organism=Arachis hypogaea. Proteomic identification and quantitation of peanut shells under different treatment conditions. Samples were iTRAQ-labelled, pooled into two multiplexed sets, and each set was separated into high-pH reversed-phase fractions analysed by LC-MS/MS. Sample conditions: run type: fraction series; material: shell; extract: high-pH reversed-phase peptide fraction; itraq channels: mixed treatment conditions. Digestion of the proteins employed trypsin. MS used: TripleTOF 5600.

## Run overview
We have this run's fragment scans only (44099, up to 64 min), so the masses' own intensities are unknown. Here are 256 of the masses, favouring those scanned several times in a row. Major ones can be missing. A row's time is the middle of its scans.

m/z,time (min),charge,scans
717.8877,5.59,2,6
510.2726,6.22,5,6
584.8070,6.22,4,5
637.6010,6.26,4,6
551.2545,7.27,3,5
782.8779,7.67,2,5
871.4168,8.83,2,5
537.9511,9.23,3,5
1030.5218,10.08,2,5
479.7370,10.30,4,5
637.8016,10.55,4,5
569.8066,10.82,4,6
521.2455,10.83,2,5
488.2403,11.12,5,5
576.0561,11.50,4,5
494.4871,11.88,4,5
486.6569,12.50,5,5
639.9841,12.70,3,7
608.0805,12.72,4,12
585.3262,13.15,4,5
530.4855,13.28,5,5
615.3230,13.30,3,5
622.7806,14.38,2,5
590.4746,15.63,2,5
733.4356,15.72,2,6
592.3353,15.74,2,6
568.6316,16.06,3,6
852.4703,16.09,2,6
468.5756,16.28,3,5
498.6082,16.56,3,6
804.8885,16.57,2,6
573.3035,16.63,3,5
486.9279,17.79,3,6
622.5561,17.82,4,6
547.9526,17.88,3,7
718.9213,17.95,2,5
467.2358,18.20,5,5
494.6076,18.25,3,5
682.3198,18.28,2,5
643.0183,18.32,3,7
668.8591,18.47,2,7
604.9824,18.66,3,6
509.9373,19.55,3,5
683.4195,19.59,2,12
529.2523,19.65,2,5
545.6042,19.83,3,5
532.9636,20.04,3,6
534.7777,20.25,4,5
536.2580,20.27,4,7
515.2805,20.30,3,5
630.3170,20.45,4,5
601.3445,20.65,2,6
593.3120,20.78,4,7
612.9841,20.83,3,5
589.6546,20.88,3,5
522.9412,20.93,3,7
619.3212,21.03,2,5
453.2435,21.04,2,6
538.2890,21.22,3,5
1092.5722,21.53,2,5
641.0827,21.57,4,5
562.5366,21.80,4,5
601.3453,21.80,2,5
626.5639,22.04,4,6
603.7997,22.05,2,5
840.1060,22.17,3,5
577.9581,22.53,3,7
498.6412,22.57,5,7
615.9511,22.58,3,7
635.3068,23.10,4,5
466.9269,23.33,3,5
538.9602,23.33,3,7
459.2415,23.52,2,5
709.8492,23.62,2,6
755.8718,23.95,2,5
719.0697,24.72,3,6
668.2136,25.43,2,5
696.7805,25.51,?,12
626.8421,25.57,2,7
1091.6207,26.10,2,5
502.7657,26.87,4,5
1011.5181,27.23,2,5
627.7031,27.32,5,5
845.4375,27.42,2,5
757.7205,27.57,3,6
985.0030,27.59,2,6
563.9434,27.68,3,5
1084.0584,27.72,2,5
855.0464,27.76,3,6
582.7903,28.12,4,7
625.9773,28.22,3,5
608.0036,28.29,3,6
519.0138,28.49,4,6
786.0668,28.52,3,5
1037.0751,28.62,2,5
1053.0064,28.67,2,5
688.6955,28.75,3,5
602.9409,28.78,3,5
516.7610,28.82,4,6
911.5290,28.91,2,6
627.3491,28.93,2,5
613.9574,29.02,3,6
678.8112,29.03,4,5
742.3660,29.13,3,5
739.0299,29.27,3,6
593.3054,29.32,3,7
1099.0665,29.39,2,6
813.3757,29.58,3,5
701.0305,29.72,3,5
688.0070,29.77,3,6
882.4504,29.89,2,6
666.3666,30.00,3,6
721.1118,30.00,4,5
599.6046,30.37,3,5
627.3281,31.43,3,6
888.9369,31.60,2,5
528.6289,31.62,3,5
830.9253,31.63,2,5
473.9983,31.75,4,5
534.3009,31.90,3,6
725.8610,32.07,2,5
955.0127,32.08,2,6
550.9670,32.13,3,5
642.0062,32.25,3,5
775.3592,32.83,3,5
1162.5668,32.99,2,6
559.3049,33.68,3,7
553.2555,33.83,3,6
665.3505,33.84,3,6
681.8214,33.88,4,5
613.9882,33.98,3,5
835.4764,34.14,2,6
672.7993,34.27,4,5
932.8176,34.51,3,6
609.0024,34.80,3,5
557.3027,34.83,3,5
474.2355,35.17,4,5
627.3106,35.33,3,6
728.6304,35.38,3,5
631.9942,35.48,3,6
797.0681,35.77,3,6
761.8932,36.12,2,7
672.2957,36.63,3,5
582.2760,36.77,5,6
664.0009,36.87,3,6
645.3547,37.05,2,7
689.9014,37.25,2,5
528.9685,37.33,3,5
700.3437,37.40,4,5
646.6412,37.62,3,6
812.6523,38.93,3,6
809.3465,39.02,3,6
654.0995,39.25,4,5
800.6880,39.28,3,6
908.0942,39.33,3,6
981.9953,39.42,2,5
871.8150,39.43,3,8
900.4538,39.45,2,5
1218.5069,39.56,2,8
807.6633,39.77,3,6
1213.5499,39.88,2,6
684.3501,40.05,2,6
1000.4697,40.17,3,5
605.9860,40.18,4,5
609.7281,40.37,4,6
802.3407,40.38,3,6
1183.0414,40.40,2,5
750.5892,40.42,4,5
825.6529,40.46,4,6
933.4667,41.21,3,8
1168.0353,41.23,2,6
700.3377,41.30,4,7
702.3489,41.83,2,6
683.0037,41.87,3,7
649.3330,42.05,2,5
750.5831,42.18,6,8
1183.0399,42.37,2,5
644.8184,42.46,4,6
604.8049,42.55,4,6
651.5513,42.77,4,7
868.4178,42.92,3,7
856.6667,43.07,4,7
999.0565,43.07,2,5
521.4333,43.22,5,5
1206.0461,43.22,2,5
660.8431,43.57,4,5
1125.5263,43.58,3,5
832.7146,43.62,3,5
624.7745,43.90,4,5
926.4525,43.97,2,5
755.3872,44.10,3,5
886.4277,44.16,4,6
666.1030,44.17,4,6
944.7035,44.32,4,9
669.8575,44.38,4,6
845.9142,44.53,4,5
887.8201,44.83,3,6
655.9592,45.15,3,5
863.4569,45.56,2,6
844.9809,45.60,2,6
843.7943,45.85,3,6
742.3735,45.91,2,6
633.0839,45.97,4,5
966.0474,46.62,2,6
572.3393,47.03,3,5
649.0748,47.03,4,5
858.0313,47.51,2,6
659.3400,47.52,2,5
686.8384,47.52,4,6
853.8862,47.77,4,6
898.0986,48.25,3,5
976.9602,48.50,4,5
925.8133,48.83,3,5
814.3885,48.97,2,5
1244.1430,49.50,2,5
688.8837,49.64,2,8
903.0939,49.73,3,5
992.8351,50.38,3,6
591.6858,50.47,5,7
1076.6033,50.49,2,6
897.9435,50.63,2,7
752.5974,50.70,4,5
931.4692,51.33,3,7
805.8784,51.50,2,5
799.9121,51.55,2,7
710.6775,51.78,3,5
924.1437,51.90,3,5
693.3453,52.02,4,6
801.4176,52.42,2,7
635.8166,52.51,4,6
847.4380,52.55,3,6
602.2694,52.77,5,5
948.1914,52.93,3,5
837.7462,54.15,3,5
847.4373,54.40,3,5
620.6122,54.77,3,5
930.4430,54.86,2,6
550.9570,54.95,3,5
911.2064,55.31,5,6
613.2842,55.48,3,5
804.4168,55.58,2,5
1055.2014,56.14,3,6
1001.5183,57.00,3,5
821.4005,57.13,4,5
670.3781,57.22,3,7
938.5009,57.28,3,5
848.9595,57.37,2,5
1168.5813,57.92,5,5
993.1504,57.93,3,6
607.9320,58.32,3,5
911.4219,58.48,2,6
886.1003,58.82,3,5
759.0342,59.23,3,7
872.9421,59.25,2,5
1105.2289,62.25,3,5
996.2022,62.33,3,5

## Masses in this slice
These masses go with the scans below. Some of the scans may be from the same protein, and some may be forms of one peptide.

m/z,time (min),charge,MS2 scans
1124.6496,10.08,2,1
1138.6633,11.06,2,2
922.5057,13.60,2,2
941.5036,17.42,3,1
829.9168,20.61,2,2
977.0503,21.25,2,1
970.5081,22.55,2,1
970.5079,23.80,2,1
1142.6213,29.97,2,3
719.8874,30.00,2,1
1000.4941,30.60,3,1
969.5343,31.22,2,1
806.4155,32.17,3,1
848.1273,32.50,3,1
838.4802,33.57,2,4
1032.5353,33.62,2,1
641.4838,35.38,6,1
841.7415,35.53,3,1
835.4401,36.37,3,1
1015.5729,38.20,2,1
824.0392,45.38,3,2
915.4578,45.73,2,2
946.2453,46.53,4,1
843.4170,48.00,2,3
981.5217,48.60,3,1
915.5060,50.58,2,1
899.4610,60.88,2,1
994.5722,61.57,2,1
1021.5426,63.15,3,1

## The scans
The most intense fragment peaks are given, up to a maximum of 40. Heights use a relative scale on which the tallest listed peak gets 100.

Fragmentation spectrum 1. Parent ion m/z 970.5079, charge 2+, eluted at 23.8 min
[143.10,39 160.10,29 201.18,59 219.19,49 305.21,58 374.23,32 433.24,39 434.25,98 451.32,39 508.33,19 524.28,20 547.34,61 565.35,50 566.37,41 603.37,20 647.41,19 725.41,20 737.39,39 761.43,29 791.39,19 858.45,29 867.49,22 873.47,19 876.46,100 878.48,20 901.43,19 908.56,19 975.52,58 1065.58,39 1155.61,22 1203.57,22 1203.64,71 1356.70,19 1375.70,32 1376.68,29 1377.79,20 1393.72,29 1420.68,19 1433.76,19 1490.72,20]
Identified fragments: 434.25 is b1, 451.32 is y1, 508.33 is y2, 524.28 is y8-NH3++, 547.34 is b2, 761.43 is b4, 858.45 is b5-H2O, 876.46 is b5, 975.52 is b6, 1203.64 is b8, 1375.70 is b10, 1376.68 is y11-NH3, 1393.72 is y11
Sequences that fit: {"[+304.2054]-ELVDDVVEGN[+0.9840]GGK[+304.2054]": "70%", "[+304.2054]-ELVDDVVEGNGGK[+304.2054] as its M+1 isotope": "20%"}
The 1 Da shift has two readings: isotope or deamidation.

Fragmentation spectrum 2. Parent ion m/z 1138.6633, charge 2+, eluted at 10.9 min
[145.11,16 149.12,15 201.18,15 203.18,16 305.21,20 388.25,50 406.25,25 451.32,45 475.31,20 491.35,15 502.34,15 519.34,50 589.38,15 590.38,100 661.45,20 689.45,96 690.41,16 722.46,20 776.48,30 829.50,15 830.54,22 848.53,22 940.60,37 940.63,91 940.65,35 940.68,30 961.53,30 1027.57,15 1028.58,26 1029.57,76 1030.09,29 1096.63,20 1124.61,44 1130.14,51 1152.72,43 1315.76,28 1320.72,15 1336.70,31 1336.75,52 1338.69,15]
Identified fragments: 305.21 is intact tag, 491.35 is a2, 519.34 is b2, 590.38 is b3, 661.45 is a4, 689.45 is b4, 776.48 is b5, 829.50 is b6-H2O, 940.63 is y3, 1096.63 is a8, 1124.61 is b8, 1130.14 is precursor-NH3++, 1152.72 is y5, 1315.76 is y6, 1336.70 is b10
Sequences that fit: {"[+304.2054]-TLAVSANYPDGK[+304.2054]K[+304.2054]": "99%"}

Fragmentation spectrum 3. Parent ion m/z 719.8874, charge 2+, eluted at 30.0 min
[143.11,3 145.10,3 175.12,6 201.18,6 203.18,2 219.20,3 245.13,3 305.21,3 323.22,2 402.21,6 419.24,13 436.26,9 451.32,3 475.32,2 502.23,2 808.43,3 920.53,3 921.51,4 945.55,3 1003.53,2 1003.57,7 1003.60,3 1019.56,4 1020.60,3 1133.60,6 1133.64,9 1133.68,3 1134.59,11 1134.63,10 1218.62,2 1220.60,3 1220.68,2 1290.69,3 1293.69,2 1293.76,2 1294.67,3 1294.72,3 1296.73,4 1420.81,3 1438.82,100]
Identified fragments: 175.12 is y1, 402.21 is y3-NH3, 419.24 is y3, 436.26 is b1, 808.43 is b5, 921.51 is b6, 1003.53 is b7-NH3, 1003.57 is y9, 1020.60 is b7, 1438.82 is precursor
Sequences that fit: {"[+304.2054]-MGSQ[+0.9840]VLVPFR": "90%"}

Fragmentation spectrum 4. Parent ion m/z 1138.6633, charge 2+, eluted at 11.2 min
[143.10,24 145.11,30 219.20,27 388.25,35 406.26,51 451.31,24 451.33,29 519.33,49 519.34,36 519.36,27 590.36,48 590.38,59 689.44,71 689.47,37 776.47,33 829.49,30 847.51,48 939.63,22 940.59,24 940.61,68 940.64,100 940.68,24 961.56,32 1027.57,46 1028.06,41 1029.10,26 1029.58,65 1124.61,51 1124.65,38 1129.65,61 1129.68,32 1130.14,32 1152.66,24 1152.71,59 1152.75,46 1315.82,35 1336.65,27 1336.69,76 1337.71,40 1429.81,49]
Same precursor as scan 2 and at about the same time. Shared peaks include that scan's b2, b3, b4, b5, b8, b10, y3 and y5.
Identified fragments: 406.26 is b1, 451.31 is y1, 519.34 is b2, 590.38 is b3, 689.44 is b4, 776.47 is b5, 829.49 is b6-H2O, 847.51 is b6, 940.64 is y3, 961.56 is b7, 1124.61 is b8, 1129.68 is precursor-H2O++, 1130.14 is precursor-NH3++, 1152.71 is y5, 1336.69 is b10, 1429.81 is y7
Sequences that fit: {"[+304.2054]-TLAVSANYPDGK[+304.2054]K[+304.2054]": "99%"}

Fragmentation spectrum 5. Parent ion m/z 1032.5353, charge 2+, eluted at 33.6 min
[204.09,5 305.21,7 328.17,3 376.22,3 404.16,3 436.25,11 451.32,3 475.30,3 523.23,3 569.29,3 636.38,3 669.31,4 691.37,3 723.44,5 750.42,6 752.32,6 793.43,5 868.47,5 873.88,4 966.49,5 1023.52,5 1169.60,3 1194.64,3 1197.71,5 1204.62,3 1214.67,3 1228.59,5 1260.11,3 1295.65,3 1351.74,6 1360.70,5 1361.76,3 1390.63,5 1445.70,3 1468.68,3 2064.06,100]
Identified fragments: 305.21 is intact tag, 436.25 is b1, 451.32 is y1, 691.37 is b4, 723.44 is y4, 966.49 is b7, 1023.52 is precursor-H2O++, 1228.59 is b9
Sequences that fit: {"[+304.2054]-MGPTFGAMMISGQK[+304.2054]": "90%"}

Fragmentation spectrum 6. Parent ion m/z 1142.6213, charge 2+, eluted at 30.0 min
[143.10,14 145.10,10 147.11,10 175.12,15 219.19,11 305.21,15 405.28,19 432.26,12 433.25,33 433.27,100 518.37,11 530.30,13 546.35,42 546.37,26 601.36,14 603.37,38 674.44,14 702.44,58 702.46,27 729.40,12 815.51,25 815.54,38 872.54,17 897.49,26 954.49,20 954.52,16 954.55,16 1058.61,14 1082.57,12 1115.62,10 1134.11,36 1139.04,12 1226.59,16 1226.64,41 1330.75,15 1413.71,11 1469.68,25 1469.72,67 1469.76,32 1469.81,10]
Identified fragments: 305.21 is intact tag, 405.28 is a1, 433.27 is b1, 518.37 is a2, 530.30 is y4, 546.35 is b2, 603.37 is b3, 702.44 is b4, 729.40 is y6, 815.54 is b5, 872.54 is b6, 897.49 is y8, 954.52 is y9, 1058.61 is b7, 1082.57 is y10, 1134.11 is precursor-NH3++, 1226.64 is y12, 1330.75 is b10, 1469.72 is y14
Sequences that fit: {"[+304.2054]-QIGVIGWGSQGPAQAQNLR": "99%"}

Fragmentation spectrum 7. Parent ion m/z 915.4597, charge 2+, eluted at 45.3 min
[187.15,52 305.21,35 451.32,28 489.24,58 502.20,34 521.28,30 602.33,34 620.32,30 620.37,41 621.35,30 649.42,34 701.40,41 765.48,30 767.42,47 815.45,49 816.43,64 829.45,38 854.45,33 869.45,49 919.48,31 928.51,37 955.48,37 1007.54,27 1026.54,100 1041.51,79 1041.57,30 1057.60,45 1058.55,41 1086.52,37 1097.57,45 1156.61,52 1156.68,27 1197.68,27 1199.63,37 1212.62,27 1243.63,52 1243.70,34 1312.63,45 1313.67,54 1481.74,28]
Identified fragments: no assignments
Sequences that fit: no reliable match
Part of the spectrum fits: [+304.2054]-SEVFSTAADGQTSVEINVLQGER [z=3] - 489.24 is y4, 602.33 is y5, 701.40 is y6, 767.42 is b4, 1026.54 is b7, 1097.57 is b8

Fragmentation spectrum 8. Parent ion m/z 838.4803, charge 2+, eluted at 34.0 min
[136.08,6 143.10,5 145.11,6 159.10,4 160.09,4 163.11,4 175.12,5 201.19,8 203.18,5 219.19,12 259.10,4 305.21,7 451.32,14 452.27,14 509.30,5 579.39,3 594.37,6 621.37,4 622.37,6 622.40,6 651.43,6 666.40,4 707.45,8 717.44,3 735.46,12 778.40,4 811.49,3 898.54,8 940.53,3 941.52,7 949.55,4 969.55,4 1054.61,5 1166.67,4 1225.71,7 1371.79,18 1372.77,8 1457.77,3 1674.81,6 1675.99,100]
Identified fragments: 305.21 is intact tag, 451.32 is y1, 452.27 is b1, 509.30 is b2, 707.45 is y4, 735.46 is b4, 898.54 is b5, 941.52 is y6, 1054.61 is y7, 1225.71 is b9, 1675.99 is precursor
Sequences that fit: {"[+304.2054]-FGLIYAGAQK[+304.2054]": "99%"}

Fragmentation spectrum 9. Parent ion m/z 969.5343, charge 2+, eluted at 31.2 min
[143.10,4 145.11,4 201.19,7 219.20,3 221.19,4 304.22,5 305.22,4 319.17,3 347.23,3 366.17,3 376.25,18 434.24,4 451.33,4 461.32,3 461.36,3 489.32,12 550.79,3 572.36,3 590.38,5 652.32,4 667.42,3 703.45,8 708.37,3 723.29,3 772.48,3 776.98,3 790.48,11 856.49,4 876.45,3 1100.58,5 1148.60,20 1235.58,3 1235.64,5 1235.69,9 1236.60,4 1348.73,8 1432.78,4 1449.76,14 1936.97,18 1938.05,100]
Identified fragments: 319.17 is y3, 376.25 is b1, 572.36 is b3-H2O, 590.38 is b3, 703.45 is b4, 772.48 is b5-H2O, 790.48 is b5, 1148.60 is y11, 1235.64 is y12, 1348.73 is y13, 1432.78 is b11-NH3, 1449.76 is y14
Sequences that fit: {"[+304.2054]-AITLSPNATLYAVGSR": "90%"}

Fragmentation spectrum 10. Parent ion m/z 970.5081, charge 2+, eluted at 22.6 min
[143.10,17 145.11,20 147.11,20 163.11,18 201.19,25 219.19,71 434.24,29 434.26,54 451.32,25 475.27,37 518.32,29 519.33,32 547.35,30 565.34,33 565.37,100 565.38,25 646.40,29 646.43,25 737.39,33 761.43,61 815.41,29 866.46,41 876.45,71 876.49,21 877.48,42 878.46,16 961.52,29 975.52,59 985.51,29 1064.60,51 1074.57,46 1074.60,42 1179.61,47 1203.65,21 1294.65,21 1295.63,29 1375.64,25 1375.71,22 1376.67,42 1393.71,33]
Identified fragments: 434.26 is b1, 451.32 is y1, 547.35 is b2, 565.37 is y3, 646.40 is b3, 761.43 is b4, 866.46 is y6, 876.45 is b5, 961.52 is precursor-H2O++, 975.52 is b6, 1064.60 is y8, 1074.60 is b7, 1179.61 is y9, 1203.65 is b8, 1294.65 is y10, 1375.71 is b10, 1376.67 is y11-NH3, 1393.71 is y11
Sequences that fit: {"[+304.2054]-ELVDDVVEGN[+0.9840]GGK[+304.2054]": "98%"}

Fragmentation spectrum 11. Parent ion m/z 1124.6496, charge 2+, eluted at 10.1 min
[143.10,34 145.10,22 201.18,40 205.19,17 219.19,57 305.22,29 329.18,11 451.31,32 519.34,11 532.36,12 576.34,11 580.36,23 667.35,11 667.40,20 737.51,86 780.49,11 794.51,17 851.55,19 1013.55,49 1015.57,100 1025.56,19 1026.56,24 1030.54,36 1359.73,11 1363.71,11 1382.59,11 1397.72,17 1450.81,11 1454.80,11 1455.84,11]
Identified fragments: 305.22 is intact tag, 451.31 is y1, 580.36 is y2, 667.40 is y3, 737.51 is b1, 780.49 is y4, 851.55 is b3, 1025.56 is y7, 1450.81 is b9-H2O, 1454.80 is y11
Sequences that fit: {"[+304.2054]-K[+304.2054]GGPQFGSTISEK[+304.2054]": "99%"}

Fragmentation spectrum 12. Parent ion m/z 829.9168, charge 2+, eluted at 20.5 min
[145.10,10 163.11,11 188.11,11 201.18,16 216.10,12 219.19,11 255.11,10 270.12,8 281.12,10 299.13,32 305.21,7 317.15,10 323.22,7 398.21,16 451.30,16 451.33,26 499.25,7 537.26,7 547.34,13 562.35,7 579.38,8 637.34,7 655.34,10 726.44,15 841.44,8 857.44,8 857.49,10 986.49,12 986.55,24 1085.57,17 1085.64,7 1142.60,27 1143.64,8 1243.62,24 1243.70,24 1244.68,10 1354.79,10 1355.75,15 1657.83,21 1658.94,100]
Identified fragments: 216.10 is b2, 299.13 is b3-H2O, 305.21 is intact tag, 317.15 is b3, 398.21 is b4-H2O, 451.33 is y1, 499.25 is b5-H2O, 562.35 is y2-NH3, 579.38 is y2, 655.34 is b7-H2O, 726.44 is y3, 857.49 is y4, 986.55 is y5, 1142.60 is y7
Sequences that fit: {"NTTVTGVEMFQK[+304.2054]": "99%"}

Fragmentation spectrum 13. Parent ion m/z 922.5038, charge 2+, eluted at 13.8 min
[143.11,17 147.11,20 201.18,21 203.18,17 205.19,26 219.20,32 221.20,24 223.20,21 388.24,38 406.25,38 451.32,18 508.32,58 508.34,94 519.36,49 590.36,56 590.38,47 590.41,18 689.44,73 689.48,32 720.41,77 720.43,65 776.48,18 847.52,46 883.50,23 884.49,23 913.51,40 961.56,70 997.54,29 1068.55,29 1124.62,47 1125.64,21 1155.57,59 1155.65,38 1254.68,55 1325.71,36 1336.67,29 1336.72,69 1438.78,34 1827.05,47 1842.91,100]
Compared with scan 2, this peptide measures about 432.32 Da lighter. The peaks in common include that scan's b3, b4, b5, b8 and b10. Moved by the same mass: scan 2's y5 to 720.41 (y4 here).
Identified fragments: 451.32 is y1, 508.34 is y2, 590.38 is b3, 689.44 is b4, 720.41 is y4, 776.48 is b5, 847.52 is b6, 913.51 is precursor-H2O++, 961.56 is b7, 997.54 is y6, 1068.55 is y7, 1124.62 is b8, 1254.68 is y9, 1325.71 is y10, 1336.72 is b10, 1438.78 is y11
Sequences that fit: {"[+304.2054]-TLAVSANYPDGK[+304.2054]": "99%"}

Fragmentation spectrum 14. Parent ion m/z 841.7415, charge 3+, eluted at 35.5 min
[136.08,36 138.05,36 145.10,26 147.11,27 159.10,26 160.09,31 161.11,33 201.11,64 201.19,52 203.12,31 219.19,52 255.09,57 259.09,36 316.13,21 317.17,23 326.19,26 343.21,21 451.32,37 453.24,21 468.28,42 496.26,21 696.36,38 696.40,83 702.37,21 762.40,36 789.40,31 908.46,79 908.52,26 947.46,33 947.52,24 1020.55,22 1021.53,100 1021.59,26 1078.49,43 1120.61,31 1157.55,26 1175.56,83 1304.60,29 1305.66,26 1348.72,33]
Identified fragments: 136.08 is imm(Y), 316.13 is internal PMS, 343.21 is y3, 468.28 is b1, 696.40 is b3, 789.40 is y8, 908.46 is b5, 947.46 is y10, 1078.49 is y11, 1120.61 is b7, 1157.55 is y12-H2O, 1175.56 is y12, 1304.60 is y13, 1348.72 is b9
Sequences that fit: {"[+304.2054]-YLDPDLVVEPMSASGSSQPAR": "99%"}

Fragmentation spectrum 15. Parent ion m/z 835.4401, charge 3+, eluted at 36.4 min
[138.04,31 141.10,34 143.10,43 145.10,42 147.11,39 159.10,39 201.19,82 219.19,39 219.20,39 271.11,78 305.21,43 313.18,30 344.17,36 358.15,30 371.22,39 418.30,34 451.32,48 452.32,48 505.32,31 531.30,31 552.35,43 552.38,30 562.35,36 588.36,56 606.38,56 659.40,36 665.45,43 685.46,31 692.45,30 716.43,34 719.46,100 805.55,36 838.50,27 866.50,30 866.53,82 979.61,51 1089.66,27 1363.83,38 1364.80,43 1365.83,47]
Identified fragments: 451.32 is y1, 505.32 is b2, 588.36 is b3-H2O, 606.38 is b3, 665.45 is y3, 719.46 is b4, 866.53 is b5, 979.61 is b6
Sequences that fit: {"[+304.2054]-SLTIFIEDNQTGSEITK[+304.2054]": "90%"}

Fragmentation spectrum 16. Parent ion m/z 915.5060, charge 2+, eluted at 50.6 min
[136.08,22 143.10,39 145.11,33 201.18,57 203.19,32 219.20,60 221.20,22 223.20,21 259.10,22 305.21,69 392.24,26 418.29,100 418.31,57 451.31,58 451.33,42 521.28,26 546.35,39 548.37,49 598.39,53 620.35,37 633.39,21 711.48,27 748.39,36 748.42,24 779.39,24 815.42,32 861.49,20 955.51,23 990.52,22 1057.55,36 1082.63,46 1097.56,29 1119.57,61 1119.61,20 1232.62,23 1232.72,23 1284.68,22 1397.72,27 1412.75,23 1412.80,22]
Identified fragments: 418.29 is b1, 451.31 is y1, 546.35 is b2, 598.39 is y2, 633.39 is b3, 711.48 is y3, 748.42 is b4, 861.49 is b5, 990.52 is b6, 1082.63 is y6, 1119.57 is b7, 1284.68 is y8, 1412.75 is y9
Sequences that fit: {"[+304.2054]-IQSDLEELFK[+304.2054]": "99%"}

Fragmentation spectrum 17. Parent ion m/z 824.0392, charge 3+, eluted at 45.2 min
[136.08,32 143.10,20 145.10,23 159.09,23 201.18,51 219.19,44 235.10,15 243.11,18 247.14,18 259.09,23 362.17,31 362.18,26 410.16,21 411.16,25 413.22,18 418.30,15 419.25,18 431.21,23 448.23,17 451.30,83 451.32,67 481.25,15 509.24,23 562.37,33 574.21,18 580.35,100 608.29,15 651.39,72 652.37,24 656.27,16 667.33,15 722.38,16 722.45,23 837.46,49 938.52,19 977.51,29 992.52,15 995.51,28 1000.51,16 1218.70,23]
Identified fragments: 247.14 is b2, 362.17 is b3, 451.32 is y1, 509.24 is b4, 580.35 is y2, 651.39 is y3, 837.46 is y5, 938.52 is y6, 977.51 is y7-H2O
Sequences that fit: {"VFDFVNQESDFFGTDAAEK[+304.2054]": "90%"}

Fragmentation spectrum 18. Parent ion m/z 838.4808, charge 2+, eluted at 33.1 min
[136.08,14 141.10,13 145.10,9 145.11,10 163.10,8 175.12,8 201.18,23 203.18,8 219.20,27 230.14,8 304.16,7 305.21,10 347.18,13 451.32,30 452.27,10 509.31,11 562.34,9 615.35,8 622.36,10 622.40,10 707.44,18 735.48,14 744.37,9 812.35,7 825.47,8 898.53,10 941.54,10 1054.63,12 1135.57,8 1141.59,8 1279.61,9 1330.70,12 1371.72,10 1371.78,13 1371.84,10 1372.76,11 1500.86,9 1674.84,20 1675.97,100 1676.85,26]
Same precursor as scan 8. The peaks in common include scan 8's b1, b2, b5, y1, y4, y6 and y7.
Identified fragments: 136.08 is imm(Y), 305.21 is intact tag, 451.32 is y1, 452.27 is b1, 509.31 is b2, 562.34 is y2-NH3, 622.40 is b3, 707.44 is y4, 735.48 is b4, 898.53 is b5, 941.54 is y6, 1054.63 is y7
Sequences that fit: {"[+304.2054]-FGLIYAGAQK[+304.2054]": "99%"}

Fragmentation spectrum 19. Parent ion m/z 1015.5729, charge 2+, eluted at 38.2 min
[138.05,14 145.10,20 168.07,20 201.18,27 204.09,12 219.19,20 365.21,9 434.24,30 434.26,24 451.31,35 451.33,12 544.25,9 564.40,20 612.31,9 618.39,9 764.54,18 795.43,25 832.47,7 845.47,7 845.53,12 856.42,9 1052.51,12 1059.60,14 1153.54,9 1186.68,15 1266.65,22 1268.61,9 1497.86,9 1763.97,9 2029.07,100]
Identified fragments: 434.26 is b1, 451.31 is y1, 564.40 is y2, 618.39 is y8++, 795.43 is b4, 1052.51 is b6, 1266.65 is b8, 1497.86 is y10
Sequences that fit: {"[+304.2054]-EVFDQETISLLK[+304.2054]": "99%"}

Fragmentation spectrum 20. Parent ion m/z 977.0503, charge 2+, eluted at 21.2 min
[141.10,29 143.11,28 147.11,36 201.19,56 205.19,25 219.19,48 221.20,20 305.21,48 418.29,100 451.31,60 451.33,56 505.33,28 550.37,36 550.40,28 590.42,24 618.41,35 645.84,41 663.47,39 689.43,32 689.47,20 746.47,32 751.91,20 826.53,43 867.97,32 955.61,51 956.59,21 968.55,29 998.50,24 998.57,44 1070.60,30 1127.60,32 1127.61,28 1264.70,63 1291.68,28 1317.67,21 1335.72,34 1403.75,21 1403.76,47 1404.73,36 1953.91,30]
Identified fragments: 305.21 is intact tag, 418.29 is b1, 451.33 is y1, 505.33 is b2, 590.42 is a3, 618.41 is b3, 645.84 is b9++, 663.47 is y3, 746.47 is b5, 751.91 is b11++, 826.53 is y4, 968.55 is precursor-NH3++, 998.57 is b7, 1070.60 is y6, 1127.60 is b8, 1264.70 is y8, 1335.72 is y9, 1403.75 is b10
Sequences that fit: {"[+304.2054]-ISLAGHDEYIVK[+304.2054]": "99%"}

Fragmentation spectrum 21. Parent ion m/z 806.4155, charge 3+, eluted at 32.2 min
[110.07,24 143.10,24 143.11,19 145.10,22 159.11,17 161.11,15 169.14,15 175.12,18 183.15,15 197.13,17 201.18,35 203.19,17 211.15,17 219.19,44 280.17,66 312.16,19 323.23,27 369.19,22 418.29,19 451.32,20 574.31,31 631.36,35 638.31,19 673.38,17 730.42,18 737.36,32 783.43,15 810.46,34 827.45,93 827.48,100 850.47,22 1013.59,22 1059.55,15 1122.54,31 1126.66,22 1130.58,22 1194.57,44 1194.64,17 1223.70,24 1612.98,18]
Identified fragments: 175.12 is y1, 631.36 is y7, 638.31 is b3, 730.42 is y8, 810.46 is y9-NH3, 827.48 is y9, 850.47 is b5, 1013.59 is y11, 1126.66 is y12, 1223.70 is y13
Sequences that fit: {"[+304.2054]-GM[+15.9949]EVIDTGAPLSVPVGGATLGR": "90%"}

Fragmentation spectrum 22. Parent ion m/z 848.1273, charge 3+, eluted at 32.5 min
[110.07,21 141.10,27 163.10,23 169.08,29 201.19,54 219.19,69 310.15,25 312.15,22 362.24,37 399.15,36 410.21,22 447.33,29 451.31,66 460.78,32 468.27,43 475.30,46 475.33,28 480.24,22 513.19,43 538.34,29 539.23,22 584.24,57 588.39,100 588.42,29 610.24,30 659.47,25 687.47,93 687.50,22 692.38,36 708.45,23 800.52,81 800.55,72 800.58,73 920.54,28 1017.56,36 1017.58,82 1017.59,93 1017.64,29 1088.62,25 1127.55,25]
Identified fragments: 312.15 is internal PDV, 447.33 is a2, 460.78 is y6++, 480.24 is internal PPDVA, 513.19 is internal PGEDN, 538.34 is y2, 588.39 is b3, 687.47 is b4, 708.45 is y4, 800.55 is b5, 920.54 is y6, 1017.58 is y7, 1088.62 is y8
Sequences that fit: {"[+304.2054]-GLLVLPGEDNAAAPPDVASK[+304.2054]": "90%"}

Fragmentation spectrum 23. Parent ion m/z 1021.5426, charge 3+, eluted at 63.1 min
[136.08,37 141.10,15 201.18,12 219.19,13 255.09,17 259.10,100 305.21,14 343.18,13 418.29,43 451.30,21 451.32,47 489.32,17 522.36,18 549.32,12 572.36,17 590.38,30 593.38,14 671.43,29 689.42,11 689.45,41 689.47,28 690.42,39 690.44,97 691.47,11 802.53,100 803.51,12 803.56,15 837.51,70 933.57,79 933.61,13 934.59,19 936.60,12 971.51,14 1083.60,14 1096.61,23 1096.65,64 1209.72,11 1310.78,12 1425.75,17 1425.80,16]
Identified fragments: 136.08 is imm(Y), 418.29 is b1, 451.32 is y1, 522.36 is y2, 572.36 is b3-H2O, 590.38 is b3, 593.38 is y3, 671.43 is b4-H2O, 689.45 is b4, 690.44 is y4, 802.53 is b5, 837.51 is y5, 933.57 is b6, 936.60 is y6, 1096.65 is b7, 1209.72 is b8, 1310.78 is b9, 1425.80 is b10
Sequences that fit: {"[+304.2054]-IATVLMYLTDVEEGGETVFPAAK[+304.2054]": "99%"}

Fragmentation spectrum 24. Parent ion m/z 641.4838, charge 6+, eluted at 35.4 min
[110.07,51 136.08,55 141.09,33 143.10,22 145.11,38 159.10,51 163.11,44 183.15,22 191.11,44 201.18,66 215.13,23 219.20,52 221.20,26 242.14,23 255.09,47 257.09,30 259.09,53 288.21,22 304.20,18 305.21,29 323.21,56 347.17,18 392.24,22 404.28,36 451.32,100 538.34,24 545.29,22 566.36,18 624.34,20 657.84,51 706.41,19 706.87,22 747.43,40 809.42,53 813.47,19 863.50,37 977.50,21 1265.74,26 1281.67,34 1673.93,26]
Identified fragments: no assignments
Sequences that fit: no reliable match

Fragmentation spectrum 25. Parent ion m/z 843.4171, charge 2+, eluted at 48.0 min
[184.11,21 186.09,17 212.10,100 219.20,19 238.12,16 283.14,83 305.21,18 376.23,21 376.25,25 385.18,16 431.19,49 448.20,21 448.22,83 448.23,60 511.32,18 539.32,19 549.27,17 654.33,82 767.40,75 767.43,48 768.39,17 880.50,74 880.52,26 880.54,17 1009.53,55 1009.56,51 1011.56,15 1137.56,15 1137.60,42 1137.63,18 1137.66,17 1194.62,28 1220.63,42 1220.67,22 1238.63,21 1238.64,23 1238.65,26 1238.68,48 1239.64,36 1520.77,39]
Identified fragments: 283.14 is internal PNA, 376.25 is b1, 431.19 is y4-NH3, 448.22 is y4, 511.32 is a2, 539.32 is b2, 549.27 is y5, 654.33 is b3, 767.43 is b4, 880.52 is b5, 1009.56 is b6, 1137.60 is b7, 1220.63 is b8-H2O, 1238.65 is b8, 1520.77 is b11
Sequences that fit: {"[+304.2054]-AYDLLEQTPNAF": "99%"}

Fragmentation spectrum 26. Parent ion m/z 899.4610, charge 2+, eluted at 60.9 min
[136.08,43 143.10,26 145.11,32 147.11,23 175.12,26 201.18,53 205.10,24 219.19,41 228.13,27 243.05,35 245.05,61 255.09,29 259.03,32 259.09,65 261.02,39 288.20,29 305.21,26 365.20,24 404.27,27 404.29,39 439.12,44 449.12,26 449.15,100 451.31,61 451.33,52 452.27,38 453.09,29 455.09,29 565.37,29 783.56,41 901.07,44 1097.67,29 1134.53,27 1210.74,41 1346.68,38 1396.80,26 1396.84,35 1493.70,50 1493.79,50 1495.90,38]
Identified fragments: 175.12 is y1, 288.20 is y2, 452.27 is b1, 565.37 is b2, 1134.53 is y9, 1346.68 is y11
Sequences that fit: {"[+304.2054]-FLVDIDAWMDLR": "90%"}

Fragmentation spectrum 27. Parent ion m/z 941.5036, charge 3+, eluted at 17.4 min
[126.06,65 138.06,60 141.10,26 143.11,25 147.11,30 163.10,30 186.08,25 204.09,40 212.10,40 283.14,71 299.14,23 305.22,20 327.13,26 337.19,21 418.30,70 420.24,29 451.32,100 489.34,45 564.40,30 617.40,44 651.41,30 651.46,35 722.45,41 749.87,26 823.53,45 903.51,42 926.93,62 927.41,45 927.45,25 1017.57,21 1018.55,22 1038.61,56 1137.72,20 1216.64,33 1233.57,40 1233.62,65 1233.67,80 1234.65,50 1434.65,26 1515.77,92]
Identified fragments: 283.14 is internal PNA, 327.13 is internal DPN, 418.30 is b1, 451.32 is y1, 489.34 is b2, 564.40 is y2, 617.40 is b3, 823.53 is y5, 903.51 is b6, 1017.57 is b7, 1038.61 is y7, 1233.62 is b9, 1515.77 is b12
Sequences that fit: {"[+304.2054]-IAQGTQNTDPNAVAVSQTASIK[+304.2054]": "99%"}

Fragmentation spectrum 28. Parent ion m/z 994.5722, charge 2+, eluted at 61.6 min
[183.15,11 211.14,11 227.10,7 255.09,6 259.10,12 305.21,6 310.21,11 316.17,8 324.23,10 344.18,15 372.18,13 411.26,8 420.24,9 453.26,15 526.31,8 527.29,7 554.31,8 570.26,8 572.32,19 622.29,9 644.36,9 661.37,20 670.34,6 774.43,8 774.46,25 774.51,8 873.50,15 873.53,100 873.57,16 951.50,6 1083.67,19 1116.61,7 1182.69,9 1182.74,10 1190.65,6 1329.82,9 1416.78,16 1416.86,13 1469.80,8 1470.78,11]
Identified fragments: 211.14 is internal PI, 305.21 is intact tag, 310.21 is internal LVP, 344.18 is y3-H2O, 411.26 is internal SPLL, 420.24 is b1, 554.31 is y5-H2O, 572.32 is y5, 644.36 is b3-NH3, 661.37 is b3, 774.46 is b4, 873.53 is b5, 1083.67 is b7, 1182.74 is b8, 1329.82 is b9, 1416.86 is b10
Sequences that fit: {"[+304.2054]-DLQLVPIVFSPLLET": "99%"}

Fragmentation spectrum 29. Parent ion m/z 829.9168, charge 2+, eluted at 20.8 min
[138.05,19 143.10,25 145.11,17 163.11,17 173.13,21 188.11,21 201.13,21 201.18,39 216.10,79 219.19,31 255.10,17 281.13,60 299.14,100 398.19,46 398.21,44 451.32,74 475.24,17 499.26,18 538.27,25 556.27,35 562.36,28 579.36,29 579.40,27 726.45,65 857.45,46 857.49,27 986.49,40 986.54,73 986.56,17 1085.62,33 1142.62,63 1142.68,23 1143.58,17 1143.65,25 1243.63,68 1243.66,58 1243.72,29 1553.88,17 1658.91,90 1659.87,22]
The same precursor as scan 12 and at about the same time. The peaks in common include scan 12's b2, y1, y3, y4, y5 and y7.
Identified fragments: 201.13 is internal TV, 216.10 is b2, 299.14 is b3-H2O, 398.21 is b4-H2O, 451.32 is y1, 499.26 is b5-H2O, 556.27 is b6-H2O, 562.36 is y2-NH3, 726.45 is y3, 857.49 is y4, 986.54 is y5, 1085.62 is y6, 1142.62 is y7, 1243.66 is y8
Sequences that fit: {"NTTVTGVEMFQK[+304.2054]": "99%"}

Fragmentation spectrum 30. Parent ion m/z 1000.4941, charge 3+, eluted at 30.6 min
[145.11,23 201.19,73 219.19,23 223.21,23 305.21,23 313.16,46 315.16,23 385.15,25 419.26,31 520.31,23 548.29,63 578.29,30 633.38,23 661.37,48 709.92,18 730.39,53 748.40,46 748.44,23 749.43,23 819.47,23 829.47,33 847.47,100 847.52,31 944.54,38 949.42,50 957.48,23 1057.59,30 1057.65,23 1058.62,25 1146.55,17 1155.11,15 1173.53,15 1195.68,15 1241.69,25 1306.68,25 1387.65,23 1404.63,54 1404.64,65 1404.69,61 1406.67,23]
Identified fragments: 305.21 is intact tag, 520.31 is a3, 548.29 is b3, 661.37 is b4, 730.39 is b5-H2O, 748.40 is b5, 829.47 is b6-H2O, 847.47 is b6, 949.42 is y9, 1057.59 is b8, 1241.69 is b10, 1404.64 is y13
Sequences that fit: {"[+304.2054]-GGELSVPIPSQPEPMNIENQTSASGR": "90%"}

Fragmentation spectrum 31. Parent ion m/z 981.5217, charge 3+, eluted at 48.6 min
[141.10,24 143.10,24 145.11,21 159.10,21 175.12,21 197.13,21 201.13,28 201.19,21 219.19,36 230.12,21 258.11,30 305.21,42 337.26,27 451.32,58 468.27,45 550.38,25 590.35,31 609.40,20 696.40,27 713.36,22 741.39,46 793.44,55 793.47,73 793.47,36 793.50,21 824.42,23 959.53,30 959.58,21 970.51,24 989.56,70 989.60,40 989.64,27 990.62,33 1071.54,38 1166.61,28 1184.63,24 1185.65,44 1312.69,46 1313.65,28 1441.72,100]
Identified fragments: 197.13 is internal VP, 451.32 is y1, 468.27 is b1, 741.39 is b3, 793.47 is y5, 824.42 is b4-H2O, 970.51 is b5, 989.60 is y7, 1071.54 is b6, 1166.61 is b7-H2O, 1184.63 is b7, 1185.65 is y19-H2O++, 1312.69 is b8, 1441.72 is b9
Sequences that fit: {"[+304.2054]-YSWTQTLQEVTVNVPVPSGTK[+304.2054]": "99%"}

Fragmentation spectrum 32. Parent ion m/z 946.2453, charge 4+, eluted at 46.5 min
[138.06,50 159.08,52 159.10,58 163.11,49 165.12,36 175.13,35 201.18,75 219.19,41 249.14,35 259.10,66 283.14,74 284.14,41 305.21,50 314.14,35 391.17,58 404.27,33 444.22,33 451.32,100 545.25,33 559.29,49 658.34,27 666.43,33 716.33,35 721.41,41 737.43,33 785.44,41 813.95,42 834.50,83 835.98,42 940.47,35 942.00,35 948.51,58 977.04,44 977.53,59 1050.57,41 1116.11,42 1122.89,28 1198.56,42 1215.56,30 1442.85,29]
Identified fragments: 283.14 is internal PNA, 305.21 is intact tag, 451.32 is y1, 834.50 is y5, 835.98 is b9++, 942.00 is precursor-NH3++++, 977.04 is b12++, 977.53 is b12++ 13C, 1050.57 is b13++, 1116.11 is b14++
Sequences that fit: {"[+304.2054]-K[+304.2054]AYDLLEQTPNAFMLQQFSNPANTK[+304.2054]": "90%"}

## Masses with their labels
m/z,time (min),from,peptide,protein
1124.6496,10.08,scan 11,[+304.2054]-K[+304.2054]GGPQFGSTISEK[+304.2054],NAD-dependent epimerase/dehydratase domain-containing protein (A0A445AFH3)
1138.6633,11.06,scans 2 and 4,[+304.2054]-TLAVSANYPDGK[+304.2054]K[+304.2054],Legume lectin domain-containing protein (A0A445BCT0)
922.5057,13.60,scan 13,[+304.2054]-TLAVSANYPDGK[+304.2054],Legume lectin domain-containing protein (A0A445BCT0)
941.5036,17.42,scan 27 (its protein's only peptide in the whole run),[+304.2054]-IAQGTQNTDPNAVAVSQTASIK[+304.2054],SEC7 domain-containing protein (A0A444ZAW5) (rests on one peptide)
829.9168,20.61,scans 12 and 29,NTTVTGVEMFQK[+304.2054],Elongation factor Tu (A0A445AB33)
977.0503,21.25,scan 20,[+304.2054]-ISLAGHDEYIVK[+304.2054],"Ketol-acid reductoisomerase, chloroplastic (A0A445BXM8)"
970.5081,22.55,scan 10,[+304.2054]-ELVDDVVEGN[+0.9840]GGK[+304.2054],Uncharacterized protein (A0A445D9V5)
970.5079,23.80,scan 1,[+304.2054]-ELVDDVVEGN[+0.9840]GGK[+304.2054] (uncertain),Uncharacterized protein (A0A445D9V5)
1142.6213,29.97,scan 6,[+304.2054]-QIGVIGWGSQGPAQAQNLR,"Ketol-acid reductoisomerase, chloroplastic (A0A445BXM8)"
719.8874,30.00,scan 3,[+304.2054]-MGSQ[+0.9840]VLVPFR,NAD-dependent epimerase/dehydratase domain-containing protein (A0A445AFH3)
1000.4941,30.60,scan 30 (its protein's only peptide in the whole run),[+304.2054]-GGELSVPIPSQPEPMNIENQTSASGR,ARID domain-containing protein (A0A444WV32) (rests on one peptide)
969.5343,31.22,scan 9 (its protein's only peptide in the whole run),[+304.2054]-AITLSPNATLYAVGSR,Uncharacterized protein (A0A444YWX9) (rests on one peptide)
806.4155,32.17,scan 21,[+304.2054]-GM[+15.9949]EVIDTGAPLSVPVGGATLGR,H(+)-transporting two-sector ATPase (A0A445BUJ9)
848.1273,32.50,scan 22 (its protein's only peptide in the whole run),[+304.2054]-GLLVLPGEDNAAAPPDVASK[+304.2054],TOG domain-containing protein (A0A445EBJ3) (rests on one peptide)
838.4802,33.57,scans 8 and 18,[+304.2054]-FGLIYAGAQK[+304.2054],Phosphoserine aminotransferase (A0A444WUY4)
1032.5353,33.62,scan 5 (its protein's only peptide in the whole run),[+304.2054]-MGPTFGAMMISGQK[+304.2054],THI1 (rests on one peptide)
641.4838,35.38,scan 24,unassigned,-
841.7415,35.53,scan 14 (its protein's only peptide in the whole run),[+304.2054]-YLDPDLVVEPMSASGSSQPAR,Transmembrane protein 33 homolog (A0A444X9A8) (rests on one peptide)
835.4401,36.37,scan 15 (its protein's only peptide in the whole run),[+304.2054]-SLTIFIEDNQTGSEITK[+304.2054],PITH domain-containing protein (A0A445BJK4) (rests on one peptide)
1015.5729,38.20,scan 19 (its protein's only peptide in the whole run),[+304.2054]-EVFDQETISLLK[+304.2054],Calcium homeostasis endoplasmic reticulum protein (A0A444XY72) (rests on one peptide)
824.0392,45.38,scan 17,VFDFVNQESDFFGTDAAEK[+304.2054],CS domain-containing protein (A0A445BSD7)
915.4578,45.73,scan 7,unassigned,-
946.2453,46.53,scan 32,[+304.2054]-K[+304.2054]AYDLLEQTPNAFMLQQFSNPANTK[+304.2054],Cysteine synthase (A0A444ZMJ6)
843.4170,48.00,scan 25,[+304.2054]-AYDLLEQTPNAF,Cysteine synthase (A0A444ZMJ6)
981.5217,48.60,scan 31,[+304.2054]-YSWTQTLQEVTVNVPVPSGTK[+304.2054],CS domain-containing protein (A0A445BSD7)
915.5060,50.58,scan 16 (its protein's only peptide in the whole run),[+304.2054]-IQSDLEELFK[+304.2054],Uncharacterized protein (A0A445BRQ3) (rests on one peptide)
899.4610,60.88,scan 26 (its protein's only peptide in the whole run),[+304.2054]-FLVDIDAWMDLR,dihydroneopterin aldolase (A0A445E7U6) (rests on one peptide)
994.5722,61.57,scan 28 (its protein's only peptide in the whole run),[+304.2054]-DLQLVPIVFSPLLET,Cytochrome P450 (A0A445B0Q8) (rests on one peptide)
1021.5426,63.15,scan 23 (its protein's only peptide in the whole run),[+304.2054]-IATVLMYLTDVEEGGETVFPAAK[+304.2054],procollagen-proline 4-dioxygenase (A0A444WUM2) (rests on one peptide)

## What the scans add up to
- Scans 2, 4 and 13: 2 peptides of Legume lectin domain-containing protein (Ahy_A09g041451, A0A445BCT0). These scans cover residues 204-216 of its 278 residues.
- Scans 3 and 11: 2 peptides of NAD-dependent epimerase/dehydratase domain-containing protein (Ahy_B02g058827, A0A445AFH3). These scans cover residues 86-95 and 378-390 of its 397 residues.
- Scans 6 and 20: 2 peptides of Ketol-acid reductoisomerase, chloroplastic (Ahy_A08g039902, A0A445BXM8). These scans cover residues 95-106 and 124-142 of its 593 residues.
- Scans 17 and 31: 2 peptides of CS domain-containing protein (Ahy_A08g038016, A0A445BSD7). These scans cover residues 53-71 and 143-163 of its 300 residues.
- Scans 25 and 32: 2 peptides of Cysteine synthase (Ahy_B04g072149, A0A444ZMJ6). These scans cover residues 186-210 of its 383 residues.